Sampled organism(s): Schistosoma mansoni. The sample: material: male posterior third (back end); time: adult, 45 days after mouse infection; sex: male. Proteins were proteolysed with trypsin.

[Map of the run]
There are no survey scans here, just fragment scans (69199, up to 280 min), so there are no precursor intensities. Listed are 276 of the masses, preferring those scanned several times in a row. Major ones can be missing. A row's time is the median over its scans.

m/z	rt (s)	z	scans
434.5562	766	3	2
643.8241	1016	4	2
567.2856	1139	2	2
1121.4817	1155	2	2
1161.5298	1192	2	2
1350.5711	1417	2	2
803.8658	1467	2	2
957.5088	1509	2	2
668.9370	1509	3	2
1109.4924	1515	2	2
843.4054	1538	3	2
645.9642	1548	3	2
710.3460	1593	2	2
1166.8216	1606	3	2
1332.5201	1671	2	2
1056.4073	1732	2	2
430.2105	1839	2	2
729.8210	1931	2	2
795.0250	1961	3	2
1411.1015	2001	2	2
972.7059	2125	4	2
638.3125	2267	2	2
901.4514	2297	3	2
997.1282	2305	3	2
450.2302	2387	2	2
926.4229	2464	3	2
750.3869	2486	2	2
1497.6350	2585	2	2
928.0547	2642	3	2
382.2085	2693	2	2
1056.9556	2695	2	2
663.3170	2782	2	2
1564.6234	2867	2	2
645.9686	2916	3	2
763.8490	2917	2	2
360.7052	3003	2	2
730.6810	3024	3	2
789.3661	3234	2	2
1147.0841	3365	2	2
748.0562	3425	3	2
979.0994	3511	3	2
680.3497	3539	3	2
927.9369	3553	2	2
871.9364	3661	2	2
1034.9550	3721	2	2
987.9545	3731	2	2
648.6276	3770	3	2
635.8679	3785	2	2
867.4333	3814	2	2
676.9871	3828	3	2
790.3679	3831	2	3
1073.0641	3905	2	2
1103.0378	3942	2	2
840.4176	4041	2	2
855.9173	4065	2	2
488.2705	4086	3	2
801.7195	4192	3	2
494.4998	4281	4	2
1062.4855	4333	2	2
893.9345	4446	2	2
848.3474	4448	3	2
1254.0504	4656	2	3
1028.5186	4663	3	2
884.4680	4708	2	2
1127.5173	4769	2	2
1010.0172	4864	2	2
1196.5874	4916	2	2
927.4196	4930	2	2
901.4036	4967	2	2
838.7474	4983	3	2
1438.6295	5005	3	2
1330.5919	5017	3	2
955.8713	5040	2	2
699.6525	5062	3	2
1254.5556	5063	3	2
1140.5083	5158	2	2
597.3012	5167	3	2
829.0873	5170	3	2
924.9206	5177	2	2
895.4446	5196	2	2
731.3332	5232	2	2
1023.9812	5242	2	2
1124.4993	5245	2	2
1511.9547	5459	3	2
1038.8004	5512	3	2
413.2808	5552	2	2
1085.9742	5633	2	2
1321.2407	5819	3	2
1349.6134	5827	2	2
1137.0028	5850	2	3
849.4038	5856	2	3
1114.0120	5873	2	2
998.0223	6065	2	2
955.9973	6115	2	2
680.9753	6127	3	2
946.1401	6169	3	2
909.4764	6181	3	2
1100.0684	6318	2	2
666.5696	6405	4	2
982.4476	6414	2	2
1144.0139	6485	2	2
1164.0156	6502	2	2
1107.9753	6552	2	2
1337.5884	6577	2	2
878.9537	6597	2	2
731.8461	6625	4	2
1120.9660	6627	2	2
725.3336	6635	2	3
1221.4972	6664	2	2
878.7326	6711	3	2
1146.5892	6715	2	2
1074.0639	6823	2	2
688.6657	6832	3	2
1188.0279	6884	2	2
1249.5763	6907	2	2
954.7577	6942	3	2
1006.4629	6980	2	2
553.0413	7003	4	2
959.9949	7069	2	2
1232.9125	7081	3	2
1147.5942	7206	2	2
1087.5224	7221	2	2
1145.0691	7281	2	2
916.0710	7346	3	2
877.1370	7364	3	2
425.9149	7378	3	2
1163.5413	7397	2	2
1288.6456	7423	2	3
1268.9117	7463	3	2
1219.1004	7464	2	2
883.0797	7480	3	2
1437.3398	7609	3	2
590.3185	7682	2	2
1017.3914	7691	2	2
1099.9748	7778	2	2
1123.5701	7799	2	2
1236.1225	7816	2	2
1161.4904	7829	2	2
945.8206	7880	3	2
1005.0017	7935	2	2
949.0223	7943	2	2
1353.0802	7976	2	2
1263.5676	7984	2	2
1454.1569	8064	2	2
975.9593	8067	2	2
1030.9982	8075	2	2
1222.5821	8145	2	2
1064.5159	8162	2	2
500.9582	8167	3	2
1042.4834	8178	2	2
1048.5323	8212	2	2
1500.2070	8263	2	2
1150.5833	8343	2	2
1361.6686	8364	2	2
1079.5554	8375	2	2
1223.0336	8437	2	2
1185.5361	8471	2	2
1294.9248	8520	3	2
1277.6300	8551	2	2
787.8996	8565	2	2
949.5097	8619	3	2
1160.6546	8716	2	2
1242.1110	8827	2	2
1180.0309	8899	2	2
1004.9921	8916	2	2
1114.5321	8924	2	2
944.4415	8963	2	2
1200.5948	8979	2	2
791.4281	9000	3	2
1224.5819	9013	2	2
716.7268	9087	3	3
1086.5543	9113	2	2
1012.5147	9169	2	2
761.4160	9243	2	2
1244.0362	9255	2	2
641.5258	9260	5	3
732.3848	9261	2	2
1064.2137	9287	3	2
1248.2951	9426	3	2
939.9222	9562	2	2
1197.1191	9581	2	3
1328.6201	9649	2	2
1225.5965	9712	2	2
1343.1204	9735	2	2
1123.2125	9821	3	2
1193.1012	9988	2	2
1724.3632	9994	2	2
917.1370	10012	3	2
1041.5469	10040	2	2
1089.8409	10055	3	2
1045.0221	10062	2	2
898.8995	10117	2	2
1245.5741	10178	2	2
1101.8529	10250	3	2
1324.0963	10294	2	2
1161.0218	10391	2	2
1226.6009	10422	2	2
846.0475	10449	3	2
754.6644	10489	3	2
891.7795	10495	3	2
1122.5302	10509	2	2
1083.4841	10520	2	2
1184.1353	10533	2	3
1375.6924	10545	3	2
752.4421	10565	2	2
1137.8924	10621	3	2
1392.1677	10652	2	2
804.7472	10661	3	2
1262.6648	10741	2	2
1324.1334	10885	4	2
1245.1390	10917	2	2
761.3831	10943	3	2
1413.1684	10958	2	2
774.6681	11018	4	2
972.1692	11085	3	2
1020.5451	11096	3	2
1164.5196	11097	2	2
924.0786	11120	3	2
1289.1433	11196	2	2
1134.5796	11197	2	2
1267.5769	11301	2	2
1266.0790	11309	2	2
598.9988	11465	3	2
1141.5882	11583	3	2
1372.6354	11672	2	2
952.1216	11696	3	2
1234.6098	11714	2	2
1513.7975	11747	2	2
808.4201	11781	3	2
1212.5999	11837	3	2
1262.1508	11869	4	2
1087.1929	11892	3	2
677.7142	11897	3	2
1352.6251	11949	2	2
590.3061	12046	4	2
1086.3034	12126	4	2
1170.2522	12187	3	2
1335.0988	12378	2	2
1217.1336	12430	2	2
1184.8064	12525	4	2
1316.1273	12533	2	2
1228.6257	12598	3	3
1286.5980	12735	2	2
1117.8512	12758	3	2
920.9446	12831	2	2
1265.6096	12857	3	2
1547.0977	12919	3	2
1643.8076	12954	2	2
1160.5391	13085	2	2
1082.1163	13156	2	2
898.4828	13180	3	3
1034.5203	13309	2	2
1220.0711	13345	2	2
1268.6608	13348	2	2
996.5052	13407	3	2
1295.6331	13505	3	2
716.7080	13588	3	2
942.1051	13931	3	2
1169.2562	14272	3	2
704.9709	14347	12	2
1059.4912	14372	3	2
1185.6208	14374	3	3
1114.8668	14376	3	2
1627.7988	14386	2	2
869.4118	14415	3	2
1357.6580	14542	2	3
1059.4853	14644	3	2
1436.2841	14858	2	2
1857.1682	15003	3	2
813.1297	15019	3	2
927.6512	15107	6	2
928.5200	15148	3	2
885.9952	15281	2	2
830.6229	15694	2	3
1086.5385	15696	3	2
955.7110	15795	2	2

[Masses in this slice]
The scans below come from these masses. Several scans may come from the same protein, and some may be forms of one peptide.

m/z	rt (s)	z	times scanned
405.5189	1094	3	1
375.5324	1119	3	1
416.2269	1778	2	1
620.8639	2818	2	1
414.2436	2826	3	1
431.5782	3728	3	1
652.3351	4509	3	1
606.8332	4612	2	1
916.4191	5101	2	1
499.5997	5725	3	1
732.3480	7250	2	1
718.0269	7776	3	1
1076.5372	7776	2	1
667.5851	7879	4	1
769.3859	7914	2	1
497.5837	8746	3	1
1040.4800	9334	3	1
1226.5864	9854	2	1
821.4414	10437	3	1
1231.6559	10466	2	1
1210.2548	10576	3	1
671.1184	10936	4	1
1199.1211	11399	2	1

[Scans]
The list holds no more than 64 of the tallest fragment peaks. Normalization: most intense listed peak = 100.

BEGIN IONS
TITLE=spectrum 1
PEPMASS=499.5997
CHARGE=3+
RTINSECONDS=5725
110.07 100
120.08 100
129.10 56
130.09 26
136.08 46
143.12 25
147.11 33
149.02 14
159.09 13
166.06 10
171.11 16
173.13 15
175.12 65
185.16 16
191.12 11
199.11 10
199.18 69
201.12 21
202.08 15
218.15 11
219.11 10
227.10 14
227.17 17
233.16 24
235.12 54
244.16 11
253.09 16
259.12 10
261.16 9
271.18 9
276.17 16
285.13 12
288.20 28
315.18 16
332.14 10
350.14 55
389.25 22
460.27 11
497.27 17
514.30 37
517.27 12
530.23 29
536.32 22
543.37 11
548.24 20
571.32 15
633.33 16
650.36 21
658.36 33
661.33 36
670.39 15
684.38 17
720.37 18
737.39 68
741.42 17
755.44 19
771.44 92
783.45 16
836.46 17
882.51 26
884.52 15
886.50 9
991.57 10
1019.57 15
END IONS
Putative peptide: PHDPTIVSNFLTR, high, 99%
Peak annotations: immonium H (110.07) | immonium F (120.08) | int. PT-28 (171.11) | y1 (175.12) | int. PT (199.11) | int. SN (202.08) | int. FL-28 (233.16) | b2 (235.12) | int. HD (253.09) | int. FL (261.16) | y2 (276.17) | b3-18 (332.14) | b3 (350.14) | y3 (389.25) | b5-18 (530.23) | y4 (536.32) | b5 (548.24) | y5-17 (633.33) | y5 (650.36) | b6 (661.33) | y6-17 (720.37) | y6 (737.39) | y7 (836.46)

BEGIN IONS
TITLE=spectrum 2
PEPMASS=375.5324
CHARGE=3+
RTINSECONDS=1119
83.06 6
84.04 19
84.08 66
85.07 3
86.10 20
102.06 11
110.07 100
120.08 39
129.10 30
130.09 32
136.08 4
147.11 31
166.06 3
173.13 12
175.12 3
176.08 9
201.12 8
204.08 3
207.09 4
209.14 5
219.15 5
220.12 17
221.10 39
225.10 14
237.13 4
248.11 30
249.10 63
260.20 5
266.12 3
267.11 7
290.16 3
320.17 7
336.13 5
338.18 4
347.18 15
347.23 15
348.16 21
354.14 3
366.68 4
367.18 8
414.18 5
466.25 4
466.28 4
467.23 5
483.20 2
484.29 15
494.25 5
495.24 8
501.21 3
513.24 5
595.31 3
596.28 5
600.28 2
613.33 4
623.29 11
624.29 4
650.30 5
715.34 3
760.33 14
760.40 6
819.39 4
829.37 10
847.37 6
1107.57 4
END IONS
Putative peptide: unknown

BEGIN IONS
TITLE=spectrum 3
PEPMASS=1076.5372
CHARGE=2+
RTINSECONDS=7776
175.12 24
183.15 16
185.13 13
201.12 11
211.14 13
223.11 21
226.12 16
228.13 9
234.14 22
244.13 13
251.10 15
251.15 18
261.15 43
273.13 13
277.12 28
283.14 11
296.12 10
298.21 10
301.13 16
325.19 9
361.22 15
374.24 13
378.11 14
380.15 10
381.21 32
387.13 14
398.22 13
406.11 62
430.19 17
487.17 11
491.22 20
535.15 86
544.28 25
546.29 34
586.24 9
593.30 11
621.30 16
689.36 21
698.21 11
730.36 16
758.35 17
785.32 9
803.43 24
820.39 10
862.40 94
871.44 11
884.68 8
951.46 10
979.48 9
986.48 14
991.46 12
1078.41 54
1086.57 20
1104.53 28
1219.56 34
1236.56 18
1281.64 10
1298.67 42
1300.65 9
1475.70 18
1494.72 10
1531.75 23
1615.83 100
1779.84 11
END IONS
Putative peptide: DTPLGHHLDSYLSGIGDINK, fairly high, 90%
Peak annotations: int. GIG (228.13) | y2-17 (244.13) | y2 (261.15) | b3-18 (296.12) | y3 (374.24) | y5 (546.29) | b6 (621.30) | y13-17(2+) (689.36) | b7 (758.35) | y8 (803.43) | b8 (871.44) | b9 (986.48) | b11 (1236.56) | y12 (1281.64) | b14-18 (1475.70) | y14 (1531.75)

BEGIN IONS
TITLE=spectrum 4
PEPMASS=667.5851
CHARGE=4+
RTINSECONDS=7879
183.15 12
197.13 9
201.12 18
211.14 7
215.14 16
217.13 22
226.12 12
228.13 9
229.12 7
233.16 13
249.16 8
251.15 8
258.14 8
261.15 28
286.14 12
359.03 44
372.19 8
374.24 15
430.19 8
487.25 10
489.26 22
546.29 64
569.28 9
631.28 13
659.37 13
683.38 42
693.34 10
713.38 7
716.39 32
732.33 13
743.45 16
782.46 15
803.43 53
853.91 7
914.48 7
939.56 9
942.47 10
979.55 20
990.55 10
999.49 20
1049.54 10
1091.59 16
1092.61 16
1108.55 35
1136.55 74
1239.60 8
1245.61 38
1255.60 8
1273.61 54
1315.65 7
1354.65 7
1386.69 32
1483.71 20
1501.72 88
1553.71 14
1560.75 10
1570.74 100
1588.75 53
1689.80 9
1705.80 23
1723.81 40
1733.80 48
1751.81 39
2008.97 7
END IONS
Relative to scan 3, the neutral mass is about 515.25 Da heavier. The peaks in common include scan 3's y2, y3, y5 and y8. Shifted by that mass: scan 3's b6 to 1136.55 (b10 here), b7 to 1273.61 (b11 here), b8 to 1386.69 (b12 here), b9 to 1501.72 (b13 here), b11 to 1751.81 (b15 here).
Putative peptide: FPDRDTPLGHHLDSYLSGIGDINK, high, 99%
Peak annotations: int. PL-28 (183.15) | int. LS (201.12) | int. PL (211.14) | a2 (217.13) | int. IN (228.13) | int. LD (229.12) | int. HL (251.15) | int. LSG (258.14) | y2 (261.15) | int. IGD (286.14) | y3 (374.24) | y4 (489.26) | y5 (546.29) | b5 (631.28) | y6 (659.37) | y7 (716.39) | b6 (732.33) | y8 (803.43) | b8 (942.47) | b9 (999.49) | a10 (1108.55) | b10 (1136.55) | a11 (1245.61) | b11-18 (1255.60) | b11 (1273.61) | b12 (1386.69) | b13-18 (1483.71) | b13 (1501.72) | a14 (1560.75) | b14-18 (1570.74) | b14 (1588.75) | a15 (1723.81) | b15-18 (1733.80) | b15 (1751.81)

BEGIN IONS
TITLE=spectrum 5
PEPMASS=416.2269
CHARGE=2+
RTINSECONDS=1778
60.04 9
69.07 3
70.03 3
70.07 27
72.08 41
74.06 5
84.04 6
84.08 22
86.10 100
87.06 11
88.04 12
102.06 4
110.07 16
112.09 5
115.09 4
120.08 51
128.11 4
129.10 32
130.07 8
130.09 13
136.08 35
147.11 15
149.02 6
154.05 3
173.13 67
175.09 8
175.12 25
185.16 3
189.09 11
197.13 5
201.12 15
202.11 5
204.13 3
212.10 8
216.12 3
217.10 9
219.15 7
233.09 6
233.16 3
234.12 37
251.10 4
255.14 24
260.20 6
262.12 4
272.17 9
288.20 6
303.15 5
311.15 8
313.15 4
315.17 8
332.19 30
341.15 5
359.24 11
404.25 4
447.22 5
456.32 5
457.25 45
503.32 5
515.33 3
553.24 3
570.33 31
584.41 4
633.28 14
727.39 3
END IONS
Putative peptide: NFIGQPR, fairly high, 95%
Peak annotations: immonium P (70.07) | immonium Q-17 (84.04) | immonium L/I (86.10) | a1 (87.06) | immonium R-17 (112.09) | immonium F (120.08) | y1 (175.12) | a2 (234.12) | y2-17 (255.14) | b2 (262.12) | y2 (272.17) | y4 (457.25) | y5 (570.33)

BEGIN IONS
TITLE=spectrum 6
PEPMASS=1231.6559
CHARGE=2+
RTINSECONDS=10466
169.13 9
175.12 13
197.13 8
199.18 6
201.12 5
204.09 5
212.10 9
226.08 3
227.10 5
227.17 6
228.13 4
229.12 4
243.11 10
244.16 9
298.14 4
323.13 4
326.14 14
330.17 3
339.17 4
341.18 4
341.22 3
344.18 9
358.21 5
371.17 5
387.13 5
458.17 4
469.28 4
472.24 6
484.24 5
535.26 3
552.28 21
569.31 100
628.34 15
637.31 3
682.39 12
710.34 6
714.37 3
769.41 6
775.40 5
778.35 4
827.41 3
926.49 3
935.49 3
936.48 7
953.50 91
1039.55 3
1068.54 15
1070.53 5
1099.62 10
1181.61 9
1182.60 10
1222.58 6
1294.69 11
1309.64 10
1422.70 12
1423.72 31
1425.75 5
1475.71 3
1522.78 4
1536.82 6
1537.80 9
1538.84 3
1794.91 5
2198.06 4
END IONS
Putative peptide: LLNQQTEVLELLDPSSLPNNPK, high, 99%
Peak annotations: a2 (199.18) | int. SL (201.12) | int. PN (212.10) | b2 (227.17) | int. LN (228.13) | int. EV (229.12) | int. NQ (243.11) | y2 (244.16) | int. PNN (326.14) | y3-17 (341.18) | b3 (341.22) | y3 (358.21) | int. NQQ (371.17) | b4 (469.28) | y4 (472.24) | y5-17 (552.28) | y5 (569.31) | y6 (682.39) | y7 (769.41) | b8 (926.49) | y9-18 (935.49) | y9-17 (936.48) | y9 (953.50) | y10 (1068.54) | y11 (1181.61) | y12 (1294.69) | y13 (1423.72) | y14 (1536.82)

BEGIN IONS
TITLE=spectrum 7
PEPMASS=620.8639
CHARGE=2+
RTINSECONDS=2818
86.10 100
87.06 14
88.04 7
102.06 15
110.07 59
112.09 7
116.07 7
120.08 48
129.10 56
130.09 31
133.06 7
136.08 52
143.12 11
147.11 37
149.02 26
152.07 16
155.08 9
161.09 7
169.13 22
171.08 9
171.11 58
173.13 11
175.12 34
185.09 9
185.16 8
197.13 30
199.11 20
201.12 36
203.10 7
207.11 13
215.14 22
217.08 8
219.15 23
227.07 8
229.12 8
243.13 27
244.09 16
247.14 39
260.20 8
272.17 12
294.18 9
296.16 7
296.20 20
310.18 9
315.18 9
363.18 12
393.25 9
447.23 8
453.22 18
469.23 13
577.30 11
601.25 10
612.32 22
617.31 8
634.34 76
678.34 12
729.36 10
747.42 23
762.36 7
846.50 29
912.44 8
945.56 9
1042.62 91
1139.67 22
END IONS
Putative peptide: TPPVVIPHQPR, high, 99%
Peak annotations: immonium L/I (86.10) | immonium H (110.07) | immonium R-17 (112.09) | a2 (171.11) | y1 (175.12) | b2 (199.11) | y2 (272.17) | int. PPV (294.18) | b3 (296.16) | int. PVV (296.20) | int. PHQ (363.18) | int. PPVV (393.25) | y5-17 (617.31) | y5 (634.34) | y6 (747.42) | y7 (846.50) | y8 (945.56) | y9 (1042.62) | y10 (1139.67)

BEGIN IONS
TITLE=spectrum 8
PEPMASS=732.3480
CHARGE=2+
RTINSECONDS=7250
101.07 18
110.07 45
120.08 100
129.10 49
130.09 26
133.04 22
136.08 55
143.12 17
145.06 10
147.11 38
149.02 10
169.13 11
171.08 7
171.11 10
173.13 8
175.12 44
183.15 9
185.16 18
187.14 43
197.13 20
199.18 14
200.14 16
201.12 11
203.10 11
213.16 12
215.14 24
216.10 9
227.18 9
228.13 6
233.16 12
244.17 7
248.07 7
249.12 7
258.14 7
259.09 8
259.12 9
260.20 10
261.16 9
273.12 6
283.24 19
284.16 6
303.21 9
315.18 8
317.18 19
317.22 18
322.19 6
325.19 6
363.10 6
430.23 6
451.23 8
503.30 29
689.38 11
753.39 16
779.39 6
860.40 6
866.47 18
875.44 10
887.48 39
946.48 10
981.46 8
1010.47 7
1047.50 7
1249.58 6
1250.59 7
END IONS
Putative peptide: LTSDC(+57.02)PTWWGLK, fairly high, 90%
Peak annotations: y1-18 (129.10) | y1-17 (130.09) | immonium C(cam) (133.04) | y1 (147.11) | a2 (187.14) | b2-18 (197.13) | b2 (215.14) | y2 (260.20) | b3-18 (284.16) | y3 (317.22) | int. SDC(+57.02) (363.10) | y4 (503.30) | y5 (689.38) | y7 (887.48) | y8 (1047.50)

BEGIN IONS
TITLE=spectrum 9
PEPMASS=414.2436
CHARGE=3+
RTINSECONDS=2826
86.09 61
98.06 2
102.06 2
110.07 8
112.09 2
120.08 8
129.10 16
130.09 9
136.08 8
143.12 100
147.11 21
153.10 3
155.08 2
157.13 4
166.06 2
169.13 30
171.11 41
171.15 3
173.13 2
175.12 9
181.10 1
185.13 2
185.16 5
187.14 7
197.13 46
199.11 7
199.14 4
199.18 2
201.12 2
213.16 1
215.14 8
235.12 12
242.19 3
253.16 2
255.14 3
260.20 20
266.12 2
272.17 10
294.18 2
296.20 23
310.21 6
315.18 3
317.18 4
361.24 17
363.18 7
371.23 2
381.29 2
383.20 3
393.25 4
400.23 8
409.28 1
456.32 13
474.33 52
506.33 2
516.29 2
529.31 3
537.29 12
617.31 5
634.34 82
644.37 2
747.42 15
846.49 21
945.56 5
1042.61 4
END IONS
Same neutral mass as scan 7, in a different charge state and at about the same time. The peaks in common include scan 7's b2, y1, y2, y5, y6, y7, y8 and y9.
Putative peptide: TPPVVIPHQPR, high, 99%
Peak annotations: immonium H (110.07) | immonium R-17 (112.09) | a2 (171.11) | y1 (175.12) | b2-18 (181.10) | b2 (199.11) | y2-17 (255.14) | y2 (272.17) | int. PPV (294.18) | int. PVV (296.20) | int. VIP (310.21) | int. PHQ (363.18) | y3-17 (383.20) | int. PPVV (393.25) | y3 (400.23) | int. PVVI (409.28) | int. PPVVI (506.33) | y4 (537.29) | y5-17 (617.31) | y5 (634.34) | y6 (747.42) | y7 (846.49) | y8 (945.56) | y9 (1042.61)

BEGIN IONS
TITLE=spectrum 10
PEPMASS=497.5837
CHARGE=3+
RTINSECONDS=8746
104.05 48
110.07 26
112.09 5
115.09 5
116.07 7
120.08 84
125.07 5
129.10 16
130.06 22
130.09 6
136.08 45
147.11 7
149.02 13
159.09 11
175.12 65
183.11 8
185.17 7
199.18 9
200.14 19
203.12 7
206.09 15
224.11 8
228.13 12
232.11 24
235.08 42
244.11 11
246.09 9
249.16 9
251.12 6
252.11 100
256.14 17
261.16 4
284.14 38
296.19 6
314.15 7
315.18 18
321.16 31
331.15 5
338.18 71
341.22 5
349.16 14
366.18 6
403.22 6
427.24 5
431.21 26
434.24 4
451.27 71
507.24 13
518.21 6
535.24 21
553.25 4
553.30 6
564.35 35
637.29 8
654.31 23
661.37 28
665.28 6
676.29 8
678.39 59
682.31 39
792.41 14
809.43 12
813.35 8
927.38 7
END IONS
Putative peptide: NHPWFMNLIYR, high, 99%
Peak annotations: immonium M (104.05) | immonium H (110.07) | immonium R-17 (112.09) | immonium F (120.08) | immonium Y (136.08) | immonium W (159.09) | y1 (175.12) | int. NL-28 (200.14) | a2 (224.11) | int. NL (228.13) | b2-17 (235.08) | int. MN (246.09) | b2 (252.11) | int. PW-28 (256.14) | int. PW (284.14) | y2-17 (321.16) | b3-18 (331.15) | y2 (338.18) | int. NLI (341.22) | b3 (349.16) | int. PWF (431.21) | y3-17 (434.24) | y3 (451.27) | a4 (507.24) | b4-17 (518.21) | b4 (535.24) | y4 (564.35) | a5 (654.31) | y5-17 (661.37) | b5-17 (665.28) | int. PWFMN (676.29) | y5 (678.39) | b5 (682.31) | y6-17 (792.41) | y6 (809.43) | b6 (813.35) | b7 (927.38)

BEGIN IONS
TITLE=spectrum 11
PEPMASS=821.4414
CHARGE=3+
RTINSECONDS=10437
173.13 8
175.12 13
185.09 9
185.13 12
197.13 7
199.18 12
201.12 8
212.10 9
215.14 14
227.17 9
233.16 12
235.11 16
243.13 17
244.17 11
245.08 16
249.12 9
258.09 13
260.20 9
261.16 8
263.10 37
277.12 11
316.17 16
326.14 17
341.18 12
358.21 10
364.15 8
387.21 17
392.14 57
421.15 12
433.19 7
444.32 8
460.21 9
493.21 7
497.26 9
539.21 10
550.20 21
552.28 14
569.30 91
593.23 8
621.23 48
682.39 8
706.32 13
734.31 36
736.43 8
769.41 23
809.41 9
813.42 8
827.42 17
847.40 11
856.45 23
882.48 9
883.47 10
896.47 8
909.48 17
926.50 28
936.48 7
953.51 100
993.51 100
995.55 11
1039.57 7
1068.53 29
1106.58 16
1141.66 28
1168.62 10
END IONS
Same neutral mass as scan 6, at another charge and at about the same time. Recurring here: that scan's b2, b8, y2, y3, y5, y6, y9 and y10.
Putative peptide: LLNQQTEVLELLDPSSLPNNPK, high, 99%
Peak annotations: a2 (199.18) | b2 (227.17) | y2 (244.17) | int. PNN (326.14) | y3-17 (341.18) | y3 (358.21) | y5-17 (552.28) | y5 (569.30) | y6 (682.39) | b7-18 (809.41) | b7 (827.42) | y8 (856.45) | b8 (926.50) | y9-17 (936.48) | y9 (953.51) | b9 (1039.57) | y10 (1068.53) | b10 (1168.62)

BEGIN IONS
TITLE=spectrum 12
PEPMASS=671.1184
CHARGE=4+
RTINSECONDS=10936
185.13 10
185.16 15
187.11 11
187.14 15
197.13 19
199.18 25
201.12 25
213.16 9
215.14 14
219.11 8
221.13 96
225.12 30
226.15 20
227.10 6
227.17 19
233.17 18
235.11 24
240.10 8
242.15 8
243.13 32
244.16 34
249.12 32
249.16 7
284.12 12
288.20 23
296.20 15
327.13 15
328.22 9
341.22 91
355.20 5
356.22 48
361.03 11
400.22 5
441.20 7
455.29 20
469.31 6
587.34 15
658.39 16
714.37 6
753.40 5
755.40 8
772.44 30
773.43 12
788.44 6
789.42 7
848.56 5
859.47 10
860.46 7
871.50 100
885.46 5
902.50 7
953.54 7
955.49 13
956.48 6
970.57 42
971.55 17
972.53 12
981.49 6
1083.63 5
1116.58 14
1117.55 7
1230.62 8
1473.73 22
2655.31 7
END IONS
Putative peptide: not identified

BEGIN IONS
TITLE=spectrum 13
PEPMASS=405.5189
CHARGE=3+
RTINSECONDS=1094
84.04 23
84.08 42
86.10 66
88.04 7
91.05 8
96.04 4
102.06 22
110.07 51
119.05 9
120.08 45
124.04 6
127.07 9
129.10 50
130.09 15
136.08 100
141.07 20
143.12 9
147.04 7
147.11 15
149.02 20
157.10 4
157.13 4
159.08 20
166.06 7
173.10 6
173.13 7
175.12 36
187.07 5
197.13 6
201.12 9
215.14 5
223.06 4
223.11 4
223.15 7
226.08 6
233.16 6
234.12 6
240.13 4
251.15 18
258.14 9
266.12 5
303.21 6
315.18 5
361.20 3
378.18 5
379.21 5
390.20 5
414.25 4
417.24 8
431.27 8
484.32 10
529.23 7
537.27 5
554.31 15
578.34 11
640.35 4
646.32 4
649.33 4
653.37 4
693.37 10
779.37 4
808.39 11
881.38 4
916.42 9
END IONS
Putative peptide: YENDDFQKR, high, 99%
Peak annotations: immonium K-17 (84.08) | immonium D (88.04) | immonium E (102.06) | immonium F (120.08) | immonium Y (136.08) | y1 (175.12) | y2 (303.21) | y3-17 (414.25) | y3 (431.27) | y4 (578.34) | y5 (693.37) | y6 (808.39)
Probable co-eluting peptide: GELHQNFNEK (3+, m/z 405.86): y1 (147.11) | b2 (187.07) | y3 (390.20) | y4 (537.27) | y6 (779.37) | y7 (916.42)

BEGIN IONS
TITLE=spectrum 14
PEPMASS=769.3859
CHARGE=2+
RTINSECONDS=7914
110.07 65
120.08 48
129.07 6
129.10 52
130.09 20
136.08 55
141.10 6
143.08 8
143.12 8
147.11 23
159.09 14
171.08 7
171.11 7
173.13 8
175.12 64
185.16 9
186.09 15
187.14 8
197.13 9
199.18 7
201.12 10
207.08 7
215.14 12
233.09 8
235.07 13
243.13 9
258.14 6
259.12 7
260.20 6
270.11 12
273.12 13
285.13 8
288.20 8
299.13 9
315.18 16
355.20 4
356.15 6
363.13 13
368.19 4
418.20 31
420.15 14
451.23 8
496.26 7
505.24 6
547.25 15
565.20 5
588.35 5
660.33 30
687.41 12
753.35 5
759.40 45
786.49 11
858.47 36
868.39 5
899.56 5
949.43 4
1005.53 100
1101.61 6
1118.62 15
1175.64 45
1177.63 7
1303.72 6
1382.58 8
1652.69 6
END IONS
Putative peptide: M(+15.99)SQGIFVVLEGADR, high, 99%
Peak annotations: immonium F (120.08) | int. GA (129.07) | int. GI-28 (143.12) | b2-64 (171.08) | int. GI (171.11) | y1 (175.12) | int. QG (186.09) | a2 (207.08) | int. LE-28 (215.14) | b2 (235.07) | int. LE (243.13) | y2-17 (273.12) | b3-64 (299.13) | b4-64 (356.15) | b3 (363.13) | y4 (418.20) | b4 (420.15) | y5 (547.25) | y6 (660.33) | y7 (759.40) | y8 (858.47) | y9 (1005.53) | y10 (1118.62) | y11 (1175.64)

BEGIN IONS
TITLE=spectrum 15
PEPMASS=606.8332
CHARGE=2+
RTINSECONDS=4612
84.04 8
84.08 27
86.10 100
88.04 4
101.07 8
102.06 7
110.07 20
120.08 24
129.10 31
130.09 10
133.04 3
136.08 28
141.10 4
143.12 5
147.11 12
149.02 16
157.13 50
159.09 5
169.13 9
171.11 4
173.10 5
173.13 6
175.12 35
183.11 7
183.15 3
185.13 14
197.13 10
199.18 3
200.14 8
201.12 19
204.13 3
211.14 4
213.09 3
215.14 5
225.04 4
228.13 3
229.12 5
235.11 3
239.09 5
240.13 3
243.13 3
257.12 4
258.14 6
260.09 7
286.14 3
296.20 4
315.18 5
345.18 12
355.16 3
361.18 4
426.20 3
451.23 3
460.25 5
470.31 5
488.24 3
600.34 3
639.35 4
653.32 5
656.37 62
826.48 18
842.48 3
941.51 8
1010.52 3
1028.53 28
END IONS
Putative peptide: AISN(+0.98)GIPVVADR, high, 99%
Peak annotations: immonium L/I (86.10) | immonium D (88.04) | int. GI-28 (143.12) | a2 (157.13) | int. PV-28 (169.13) | int. GI (171.11) | int. IS-28 (173.13) | y1 (175.12) | int. IS-18 (183.11) | int. IP-28 (183.15) | b2 (185.13) | int. PV (197.13) | int. IS (201.12) | int. IP (211.14) | int. SN(+0.98)G (260.09) | int. N(+0.98)GI (286.14) | int. PVV (296.20) | y3 (361.18) | b5-18 (426.20) | y4 (460.25) | y6-17 (639.35) | y6 (656.37) | y8 (826.48) | y9 (941.51) | y10-18 (1010.52) | y10 (1028.53)

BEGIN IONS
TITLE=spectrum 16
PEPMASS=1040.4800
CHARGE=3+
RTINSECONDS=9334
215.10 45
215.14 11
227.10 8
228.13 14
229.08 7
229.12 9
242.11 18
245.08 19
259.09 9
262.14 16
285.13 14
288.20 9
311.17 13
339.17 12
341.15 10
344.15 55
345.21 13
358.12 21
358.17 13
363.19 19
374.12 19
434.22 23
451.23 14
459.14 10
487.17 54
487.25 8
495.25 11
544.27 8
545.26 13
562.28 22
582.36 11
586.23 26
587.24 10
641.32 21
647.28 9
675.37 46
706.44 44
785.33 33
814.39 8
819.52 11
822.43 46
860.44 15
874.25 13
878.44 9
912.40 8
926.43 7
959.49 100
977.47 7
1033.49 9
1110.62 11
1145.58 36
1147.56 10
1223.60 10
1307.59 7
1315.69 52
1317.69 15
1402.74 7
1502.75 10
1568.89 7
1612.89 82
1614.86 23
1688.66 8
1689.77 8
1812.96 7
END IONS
Putative peptide: DVELDNKDNDDETDSVGLWHFIQATDK, fairly high, 90%
Peak annotations: b2 (215.10) | int. VE (229.12) | int. DE (245.08) | y2 (262.14) | int. HF (285.13) | b3 (344.15) | y3 (363.19) | y4 (434.22) | y5-18 (544.27) | y5-17 (545.26) | y5 (562.28) | y6 (675.37) | b7 (814.39) | y7 (822.43) | b8-17 (912.40) | y8 (959.49) | y9 (1145.58) | y11 (1315.69)

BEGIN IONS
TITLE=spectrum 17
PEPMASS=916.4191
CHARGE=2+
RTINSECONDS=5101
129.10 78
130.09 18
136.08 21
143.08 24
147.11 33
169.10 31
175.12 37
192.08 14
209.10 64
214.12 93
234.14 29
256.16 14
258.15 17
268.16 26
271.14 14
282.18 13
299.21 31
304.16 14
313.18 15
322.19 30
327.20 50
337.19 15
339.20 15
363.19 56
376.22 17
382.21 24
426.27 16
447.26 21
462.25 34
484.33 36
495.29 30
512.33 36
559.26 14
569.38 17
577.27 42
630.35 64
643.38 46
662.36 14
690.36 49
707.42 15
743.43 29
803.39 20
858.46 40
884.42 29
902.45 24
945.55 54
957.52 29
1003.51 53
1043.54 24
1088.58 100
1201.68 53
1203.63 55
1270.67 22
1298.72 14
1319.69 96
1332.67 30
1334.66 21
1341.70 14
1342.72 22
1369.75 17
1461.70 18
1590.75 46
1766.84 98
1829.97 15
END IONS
Putative peptide: AHLYTYHFTDSFDSK, fairly high, 90%
Peak annotations: y1-18 (129.10) | y1-17 (130.09) | immonium Y (136.08) | y1 (147.11) | b2 (209.10) | y2 (234.14) | b3 (322.19)
Probable co-eluting peptide: KGVNLPGAHVDLPAVSEK (2+, m/z 916.00): y3 (363.19) | y6 (630.35) | y7 (743.43) | y8 (858.46) | y9 (957.52) | b11 (1088.58) | b12 (1201.68) | b13 (1298.72) | y13 (1319.69) | b14 (1369.75)

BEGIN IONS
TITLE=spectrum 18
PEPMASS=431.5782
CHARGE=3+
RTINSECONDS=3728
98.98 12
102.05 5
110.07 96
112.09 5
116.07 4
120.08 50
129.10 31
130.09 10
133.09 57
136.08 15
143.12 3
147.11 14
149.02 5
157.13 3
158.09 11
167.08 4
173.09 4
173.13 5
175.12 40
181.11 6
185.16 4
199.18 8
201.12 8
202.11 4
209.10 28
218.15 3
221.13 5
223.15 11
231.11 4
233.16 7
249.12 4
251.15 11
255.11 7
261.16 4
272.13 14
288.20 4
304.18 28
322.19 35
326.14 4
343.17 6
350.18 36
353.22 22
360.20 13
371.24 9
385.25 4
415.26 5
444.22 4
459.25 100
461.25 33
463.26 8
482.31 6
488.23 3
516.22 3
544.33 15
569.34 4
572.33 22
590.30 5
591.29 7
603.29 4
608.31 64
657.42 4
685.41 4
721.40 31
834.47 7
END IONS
Putative peptide: HALHLLFTANR, high, 99%
Peak annotations: immonium H (110.07) | immonium R-17 (112.09) | immonium F (120.08) | y1-17 (158.09) | int. TA (173.09) | y1 (175.12) | a2 (181.11) | b2 (209.10) | int. FT-28 (221.13) | int. LH-28 (223.15) | int. FT-18 (231.11) | int. LF-28 (233.16) | int. FT (249.12) | int. LH (251.15) | int. LF (261.16) | y2-17 (272.13) | b3-18 (304.18) | b3 (322.19) | y3-17 (343.17) | y3 (360.20) | y4-17 (444.22) | b4 (459.25) | y4 (461.25) | a5 (544.33) | b5 (572.33) | y5-18 (590.30) | y5-17 (591.29) | y5 (608.31) | a6 (657.42) | b6 (685.41) | y6 (721.40) | y7 (834.47)

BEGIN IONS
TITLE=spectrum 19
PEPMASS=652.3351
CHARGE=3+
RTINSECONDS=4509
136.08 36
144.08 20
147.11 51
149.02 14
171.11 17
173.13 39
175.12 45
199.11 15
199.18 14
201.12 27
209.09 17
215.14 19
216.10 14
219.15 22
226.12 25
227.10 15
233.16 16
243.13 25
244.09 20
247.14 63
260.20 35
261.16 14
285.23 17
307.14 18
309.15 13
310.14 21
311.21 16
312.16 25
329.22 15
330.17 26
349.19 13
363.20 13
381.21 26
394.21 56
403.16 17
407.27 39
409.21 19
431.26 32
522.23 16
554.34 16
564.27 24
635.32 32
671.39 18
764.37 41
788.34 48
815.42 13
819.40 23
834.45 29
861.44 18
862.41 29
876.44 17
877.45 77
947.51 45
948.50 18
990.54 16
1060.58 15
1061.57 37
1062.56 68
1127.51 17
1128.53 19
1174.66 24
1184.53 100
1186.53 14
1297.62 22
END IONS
Putative peptide: SKLESIIGPEIHEC(+57.02)TNK, high, 99%
Peak annotations: y1 (147.11) | b2-17 (199.11) | y2 (261.16) | b3-18 (311.21) | int. LES-18 (312.16) | b3 (329.22) | int. LES (330.17) | y4 (522.23) | y9(2+) (564.27) | y6 (788.34) | y15-18(2+) (861.44) | y9 (1127.51) | y10 (1184.53) | y11 (1297.62)

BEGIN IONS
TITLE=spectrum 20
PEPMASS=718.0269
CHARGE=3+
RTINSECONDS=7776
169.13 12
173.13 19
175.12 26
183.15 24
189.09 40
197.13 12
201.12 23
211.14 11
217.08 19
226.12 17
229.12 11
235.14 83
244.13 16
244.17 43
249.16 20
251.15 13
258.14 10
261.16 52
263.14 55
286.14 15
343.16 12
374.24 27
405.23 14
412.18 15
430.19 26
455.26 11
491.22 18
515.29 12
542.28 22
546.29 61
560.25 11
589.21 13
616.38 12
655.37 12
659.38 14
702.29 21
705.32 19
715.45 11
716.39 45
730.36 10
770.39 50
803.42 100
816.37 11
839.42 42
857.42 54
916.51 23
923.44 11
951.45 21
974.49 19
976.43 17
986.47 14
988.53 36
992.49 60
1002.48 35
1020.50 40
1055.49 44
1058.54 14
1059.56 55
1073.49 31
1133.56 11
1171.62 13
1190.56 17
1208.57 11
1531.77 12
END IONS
The same neutral mass as scan 3, in a different charge state and at about the same time. Shared peaks include scan 3's b9, y2, y3, y5, y8 and y14.
Putative peptide: DTPLGHHLDSYLSGIGDINK, high, 99%
Peak annotations: a2 (189.09) | b2 (217.08) | y2-17 (244.13) | int. LSG (258.14) | y2 (261.16) | a3 (286.14) | int. DIN (343.16) | y3 (374.24) | int. PLGH (405.23) | int. PLGHH (542.28) | y5 (546.29) | int. PLGHHL (655.37) | y6 (659.38) | y7 (716.39) | y8 (803.42) | y9 (916.51) | b9 (986.47) | b10-18 (1055.49) | b10 (1073.49) | y14 (1531.77)

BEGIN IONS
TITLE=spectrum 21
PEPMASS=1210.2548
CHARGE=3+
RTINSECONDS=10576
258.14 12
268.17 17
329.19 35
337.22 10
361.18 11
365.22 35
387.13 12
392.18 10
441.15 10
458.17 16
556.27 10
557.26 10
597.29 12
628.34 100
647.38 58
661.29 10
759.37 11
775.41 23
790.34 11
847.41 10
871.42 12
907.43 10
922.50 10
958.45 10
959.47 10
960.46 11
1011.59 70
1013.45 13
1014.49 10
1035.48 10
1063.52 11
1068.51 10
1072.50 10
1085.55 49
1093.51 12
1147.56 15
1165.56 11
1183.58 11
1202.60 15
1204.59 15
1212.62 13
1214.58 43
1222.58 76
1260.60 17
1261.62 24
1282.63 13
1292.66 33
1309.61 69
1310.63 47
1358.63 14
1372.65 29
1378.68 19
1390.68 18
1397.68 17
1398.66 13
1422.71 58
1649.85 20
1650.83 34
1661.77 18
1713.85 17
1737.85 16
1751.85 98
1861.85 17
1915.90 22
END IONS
Putative peptide: M(+15.99)TGVGGRPELILEAASDPTGPWYEYGFNFKPGR, low, 60%
Peak annotations: y3 (329.19) | y8 (922.50) | y16(2+) (958.45) | b10 (1014.49) | y9-17 (1068.51) | y9 (1085.55) | precursor-17(3+) (1204.59) | y10 (1214.58) | b14-18 (1422.71) | b17 (1713.85) | y16 (1915.90)

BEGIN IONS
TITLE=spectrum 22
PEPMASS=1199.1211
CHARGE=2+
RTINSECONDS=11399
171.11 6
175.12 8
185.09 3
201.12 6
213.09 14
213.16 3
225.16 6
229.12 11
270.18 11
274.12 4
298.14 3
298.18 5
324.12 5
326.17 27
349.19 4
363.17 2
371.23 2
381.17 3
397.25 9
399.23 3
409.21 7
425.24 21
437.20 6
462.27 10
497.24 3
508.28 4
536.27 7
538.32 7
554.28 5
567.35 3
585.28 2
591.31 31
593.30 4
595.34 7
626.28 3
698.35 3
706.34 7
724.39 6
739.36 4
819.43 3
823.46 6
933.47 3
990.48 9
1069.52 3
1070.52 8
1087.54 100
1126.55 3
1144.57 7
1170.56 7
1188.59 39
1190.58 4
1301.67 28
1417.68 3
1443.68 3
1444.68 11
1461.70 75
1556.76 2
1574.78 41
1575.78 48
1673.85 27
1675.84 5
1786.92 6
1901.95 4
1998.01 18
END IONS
Putative peptide: GLVEPDLVIC(+57.02)LTPGNLDELSSR, high, 99%
Peak annotations: b2 (171.11) | y1 (175.12) | int. PD-28 (185.09) | int. LS (201.12) | int. PD (213.09) | int. LV (213.16) | int. VE (229.12) | b3 (270.18) | int. IC(+57.02) (274.12) | int. VEP (326.17) | y3 (349.19) | a4 (371.23) | b4 (399.23) | int. PDLV (425.24) | y4 (462.27) | int. PGNLD (497.24) | int. PDLVI (538.32) | y5 (591.31) | b6-18 (593.30) | int. PGNLDE (626.28) | int. PDLVIC(+57.02) (698.35) | y6 (706.34) | b7 (724.39) | y7 (819.43) | b8 (823.46) | y8 (933.47) | y9 (990.48) | y10-18 (1069.52) | y10-17 (1070.52) | y10 (1087.54) | y11-18 (1170.56) | y11 (1188.59) | y12 (1301.67) | y13-18 (1443.68) | y13-17 (1444.68) | y13 (1461.70) | y14 (1574.78) | y14 isotope (1575.78) | y15 (1673.85) | y16 (1786.92) | y17 (1901.95)

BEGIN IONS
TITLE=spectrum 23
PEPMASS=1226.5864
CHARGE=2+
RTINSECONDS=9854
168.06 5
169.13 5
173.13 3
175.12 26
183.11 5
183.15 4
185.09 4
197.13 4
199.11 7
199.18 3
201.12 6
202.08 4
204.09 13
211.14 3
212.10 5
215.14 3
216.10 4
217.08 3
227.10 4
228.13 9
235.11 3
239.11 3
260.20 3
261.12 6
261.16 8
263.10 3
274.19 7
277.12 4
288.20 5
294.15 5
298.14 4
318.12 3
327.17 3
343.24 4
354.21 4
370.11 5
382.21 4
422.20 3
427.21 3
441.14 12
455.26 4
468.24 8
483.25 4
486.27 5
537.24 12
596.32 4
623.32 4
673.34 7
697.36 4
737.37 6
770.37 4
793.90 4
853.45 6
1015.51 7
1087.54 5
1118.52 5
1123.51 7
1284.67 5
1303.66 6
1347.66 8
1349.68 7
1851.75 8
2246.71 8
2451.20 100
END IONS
Putative peptide: unknown

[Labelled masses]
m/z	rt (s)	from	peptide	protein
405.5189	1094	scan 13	YENDDFQKR	dTMP kinase (G4VDI4)
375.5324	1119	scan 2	unassigned	-
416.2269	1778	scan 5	NFIGQPR	Lipase maturation factor (A0A3Q0KDM3)
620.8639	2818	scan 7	TPPVVIPHQPR	Lipase maturation factor (A0A3Q0KDM3)
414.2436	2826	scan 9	TPPVVIPHQPR	Lipase maturation factor (A0A3Q0KDM3)
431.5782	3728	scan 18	HALHLLFTANR	dTMP kinase (G4VDI4)
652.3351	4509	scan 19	SKLESIIGPEIHEC(+57.02)TNK	dTMP kinase (G4VDI4)
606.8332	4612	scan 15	AISN(+0.98)GIPVVADR	dTMP kinase (G4VDI4)
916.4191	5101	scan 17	AHLYTYHFTDSFDSK	Lipase maturation factor (A0A3Q0KDM3)
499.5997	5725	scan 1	PHDPTIVSNFLTR	Lipase maturation factor (A0A3Q0KDM3)
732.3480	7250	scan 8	LTSDC(+57.02)PTWWGLK	Lipase maturation factor (A0A3Q0KDM3)
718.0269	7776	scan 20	DTPLGHHLDSYLSGIGDINK	dTMP kinase (G4VDI4)
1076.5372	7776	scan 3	DTPLGHHLDSYLSGIGDINK	dTMP kinase (G4VDI4)
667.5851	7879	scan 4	FPDRDTPLGHHLDSYLSGIGDINK	dTMP kinase (G4VDI4)
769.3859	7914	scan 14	M(+15.99)SQGIFVVLEGADR	dTMP kinase (G4VDI4)
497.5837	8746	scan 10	NHPWFMNLIYR	Lipase maturation factor (A0A3Q0KDM3)
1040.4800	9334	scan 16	DVELDNKDNDDETDSVGLWHFIQATDK	dTMP kinase (G4VDI4)
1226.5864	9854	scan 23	unassigned	-
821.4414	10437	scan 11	LLNQQTEVLELLDPSSLPNNPK	Lipase maturation factor (A0A3Q0KDM3)
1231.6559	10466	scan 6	LLNQQTEVLELLDPSSLPNNPK	Lipase maturation factor (A0A3Q0KDM3)
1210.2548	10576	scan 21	M(+15.99)TGVGGRPELILEAASDPTGPWYEYGFNFKPGR (uncertain)	Lipase maturation factor (A0A3Q0KDM3), if the peptide is right
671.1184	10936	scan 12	unassigned	-
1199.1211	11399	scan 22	GLVEPDLVIC(+57.02)LTPGNLDELSSR	dTMP kinase (G4VDI4)

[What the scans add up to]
- Scans 1, 5, 6, 7, 8, 9, 10, 11 and 17: 7 peptides of Lipase maturation factor (A0A3Q0KDM3). These scans cover residues 180-191, 473-483, 498-530, 534-548, 587-599 and 602-608 of its 642 residues. Scan 21 may belong here too.
- Scans 3, 4, 13, 14, 15, 16, 18, 19, 20 and 22: 9 peptides of dTMP kinase (G4VDI4). These scans cover residues 5-18, 45-79, 89-100, 128-149, 157-165, 176-202 and 217-233 of its 235 residues.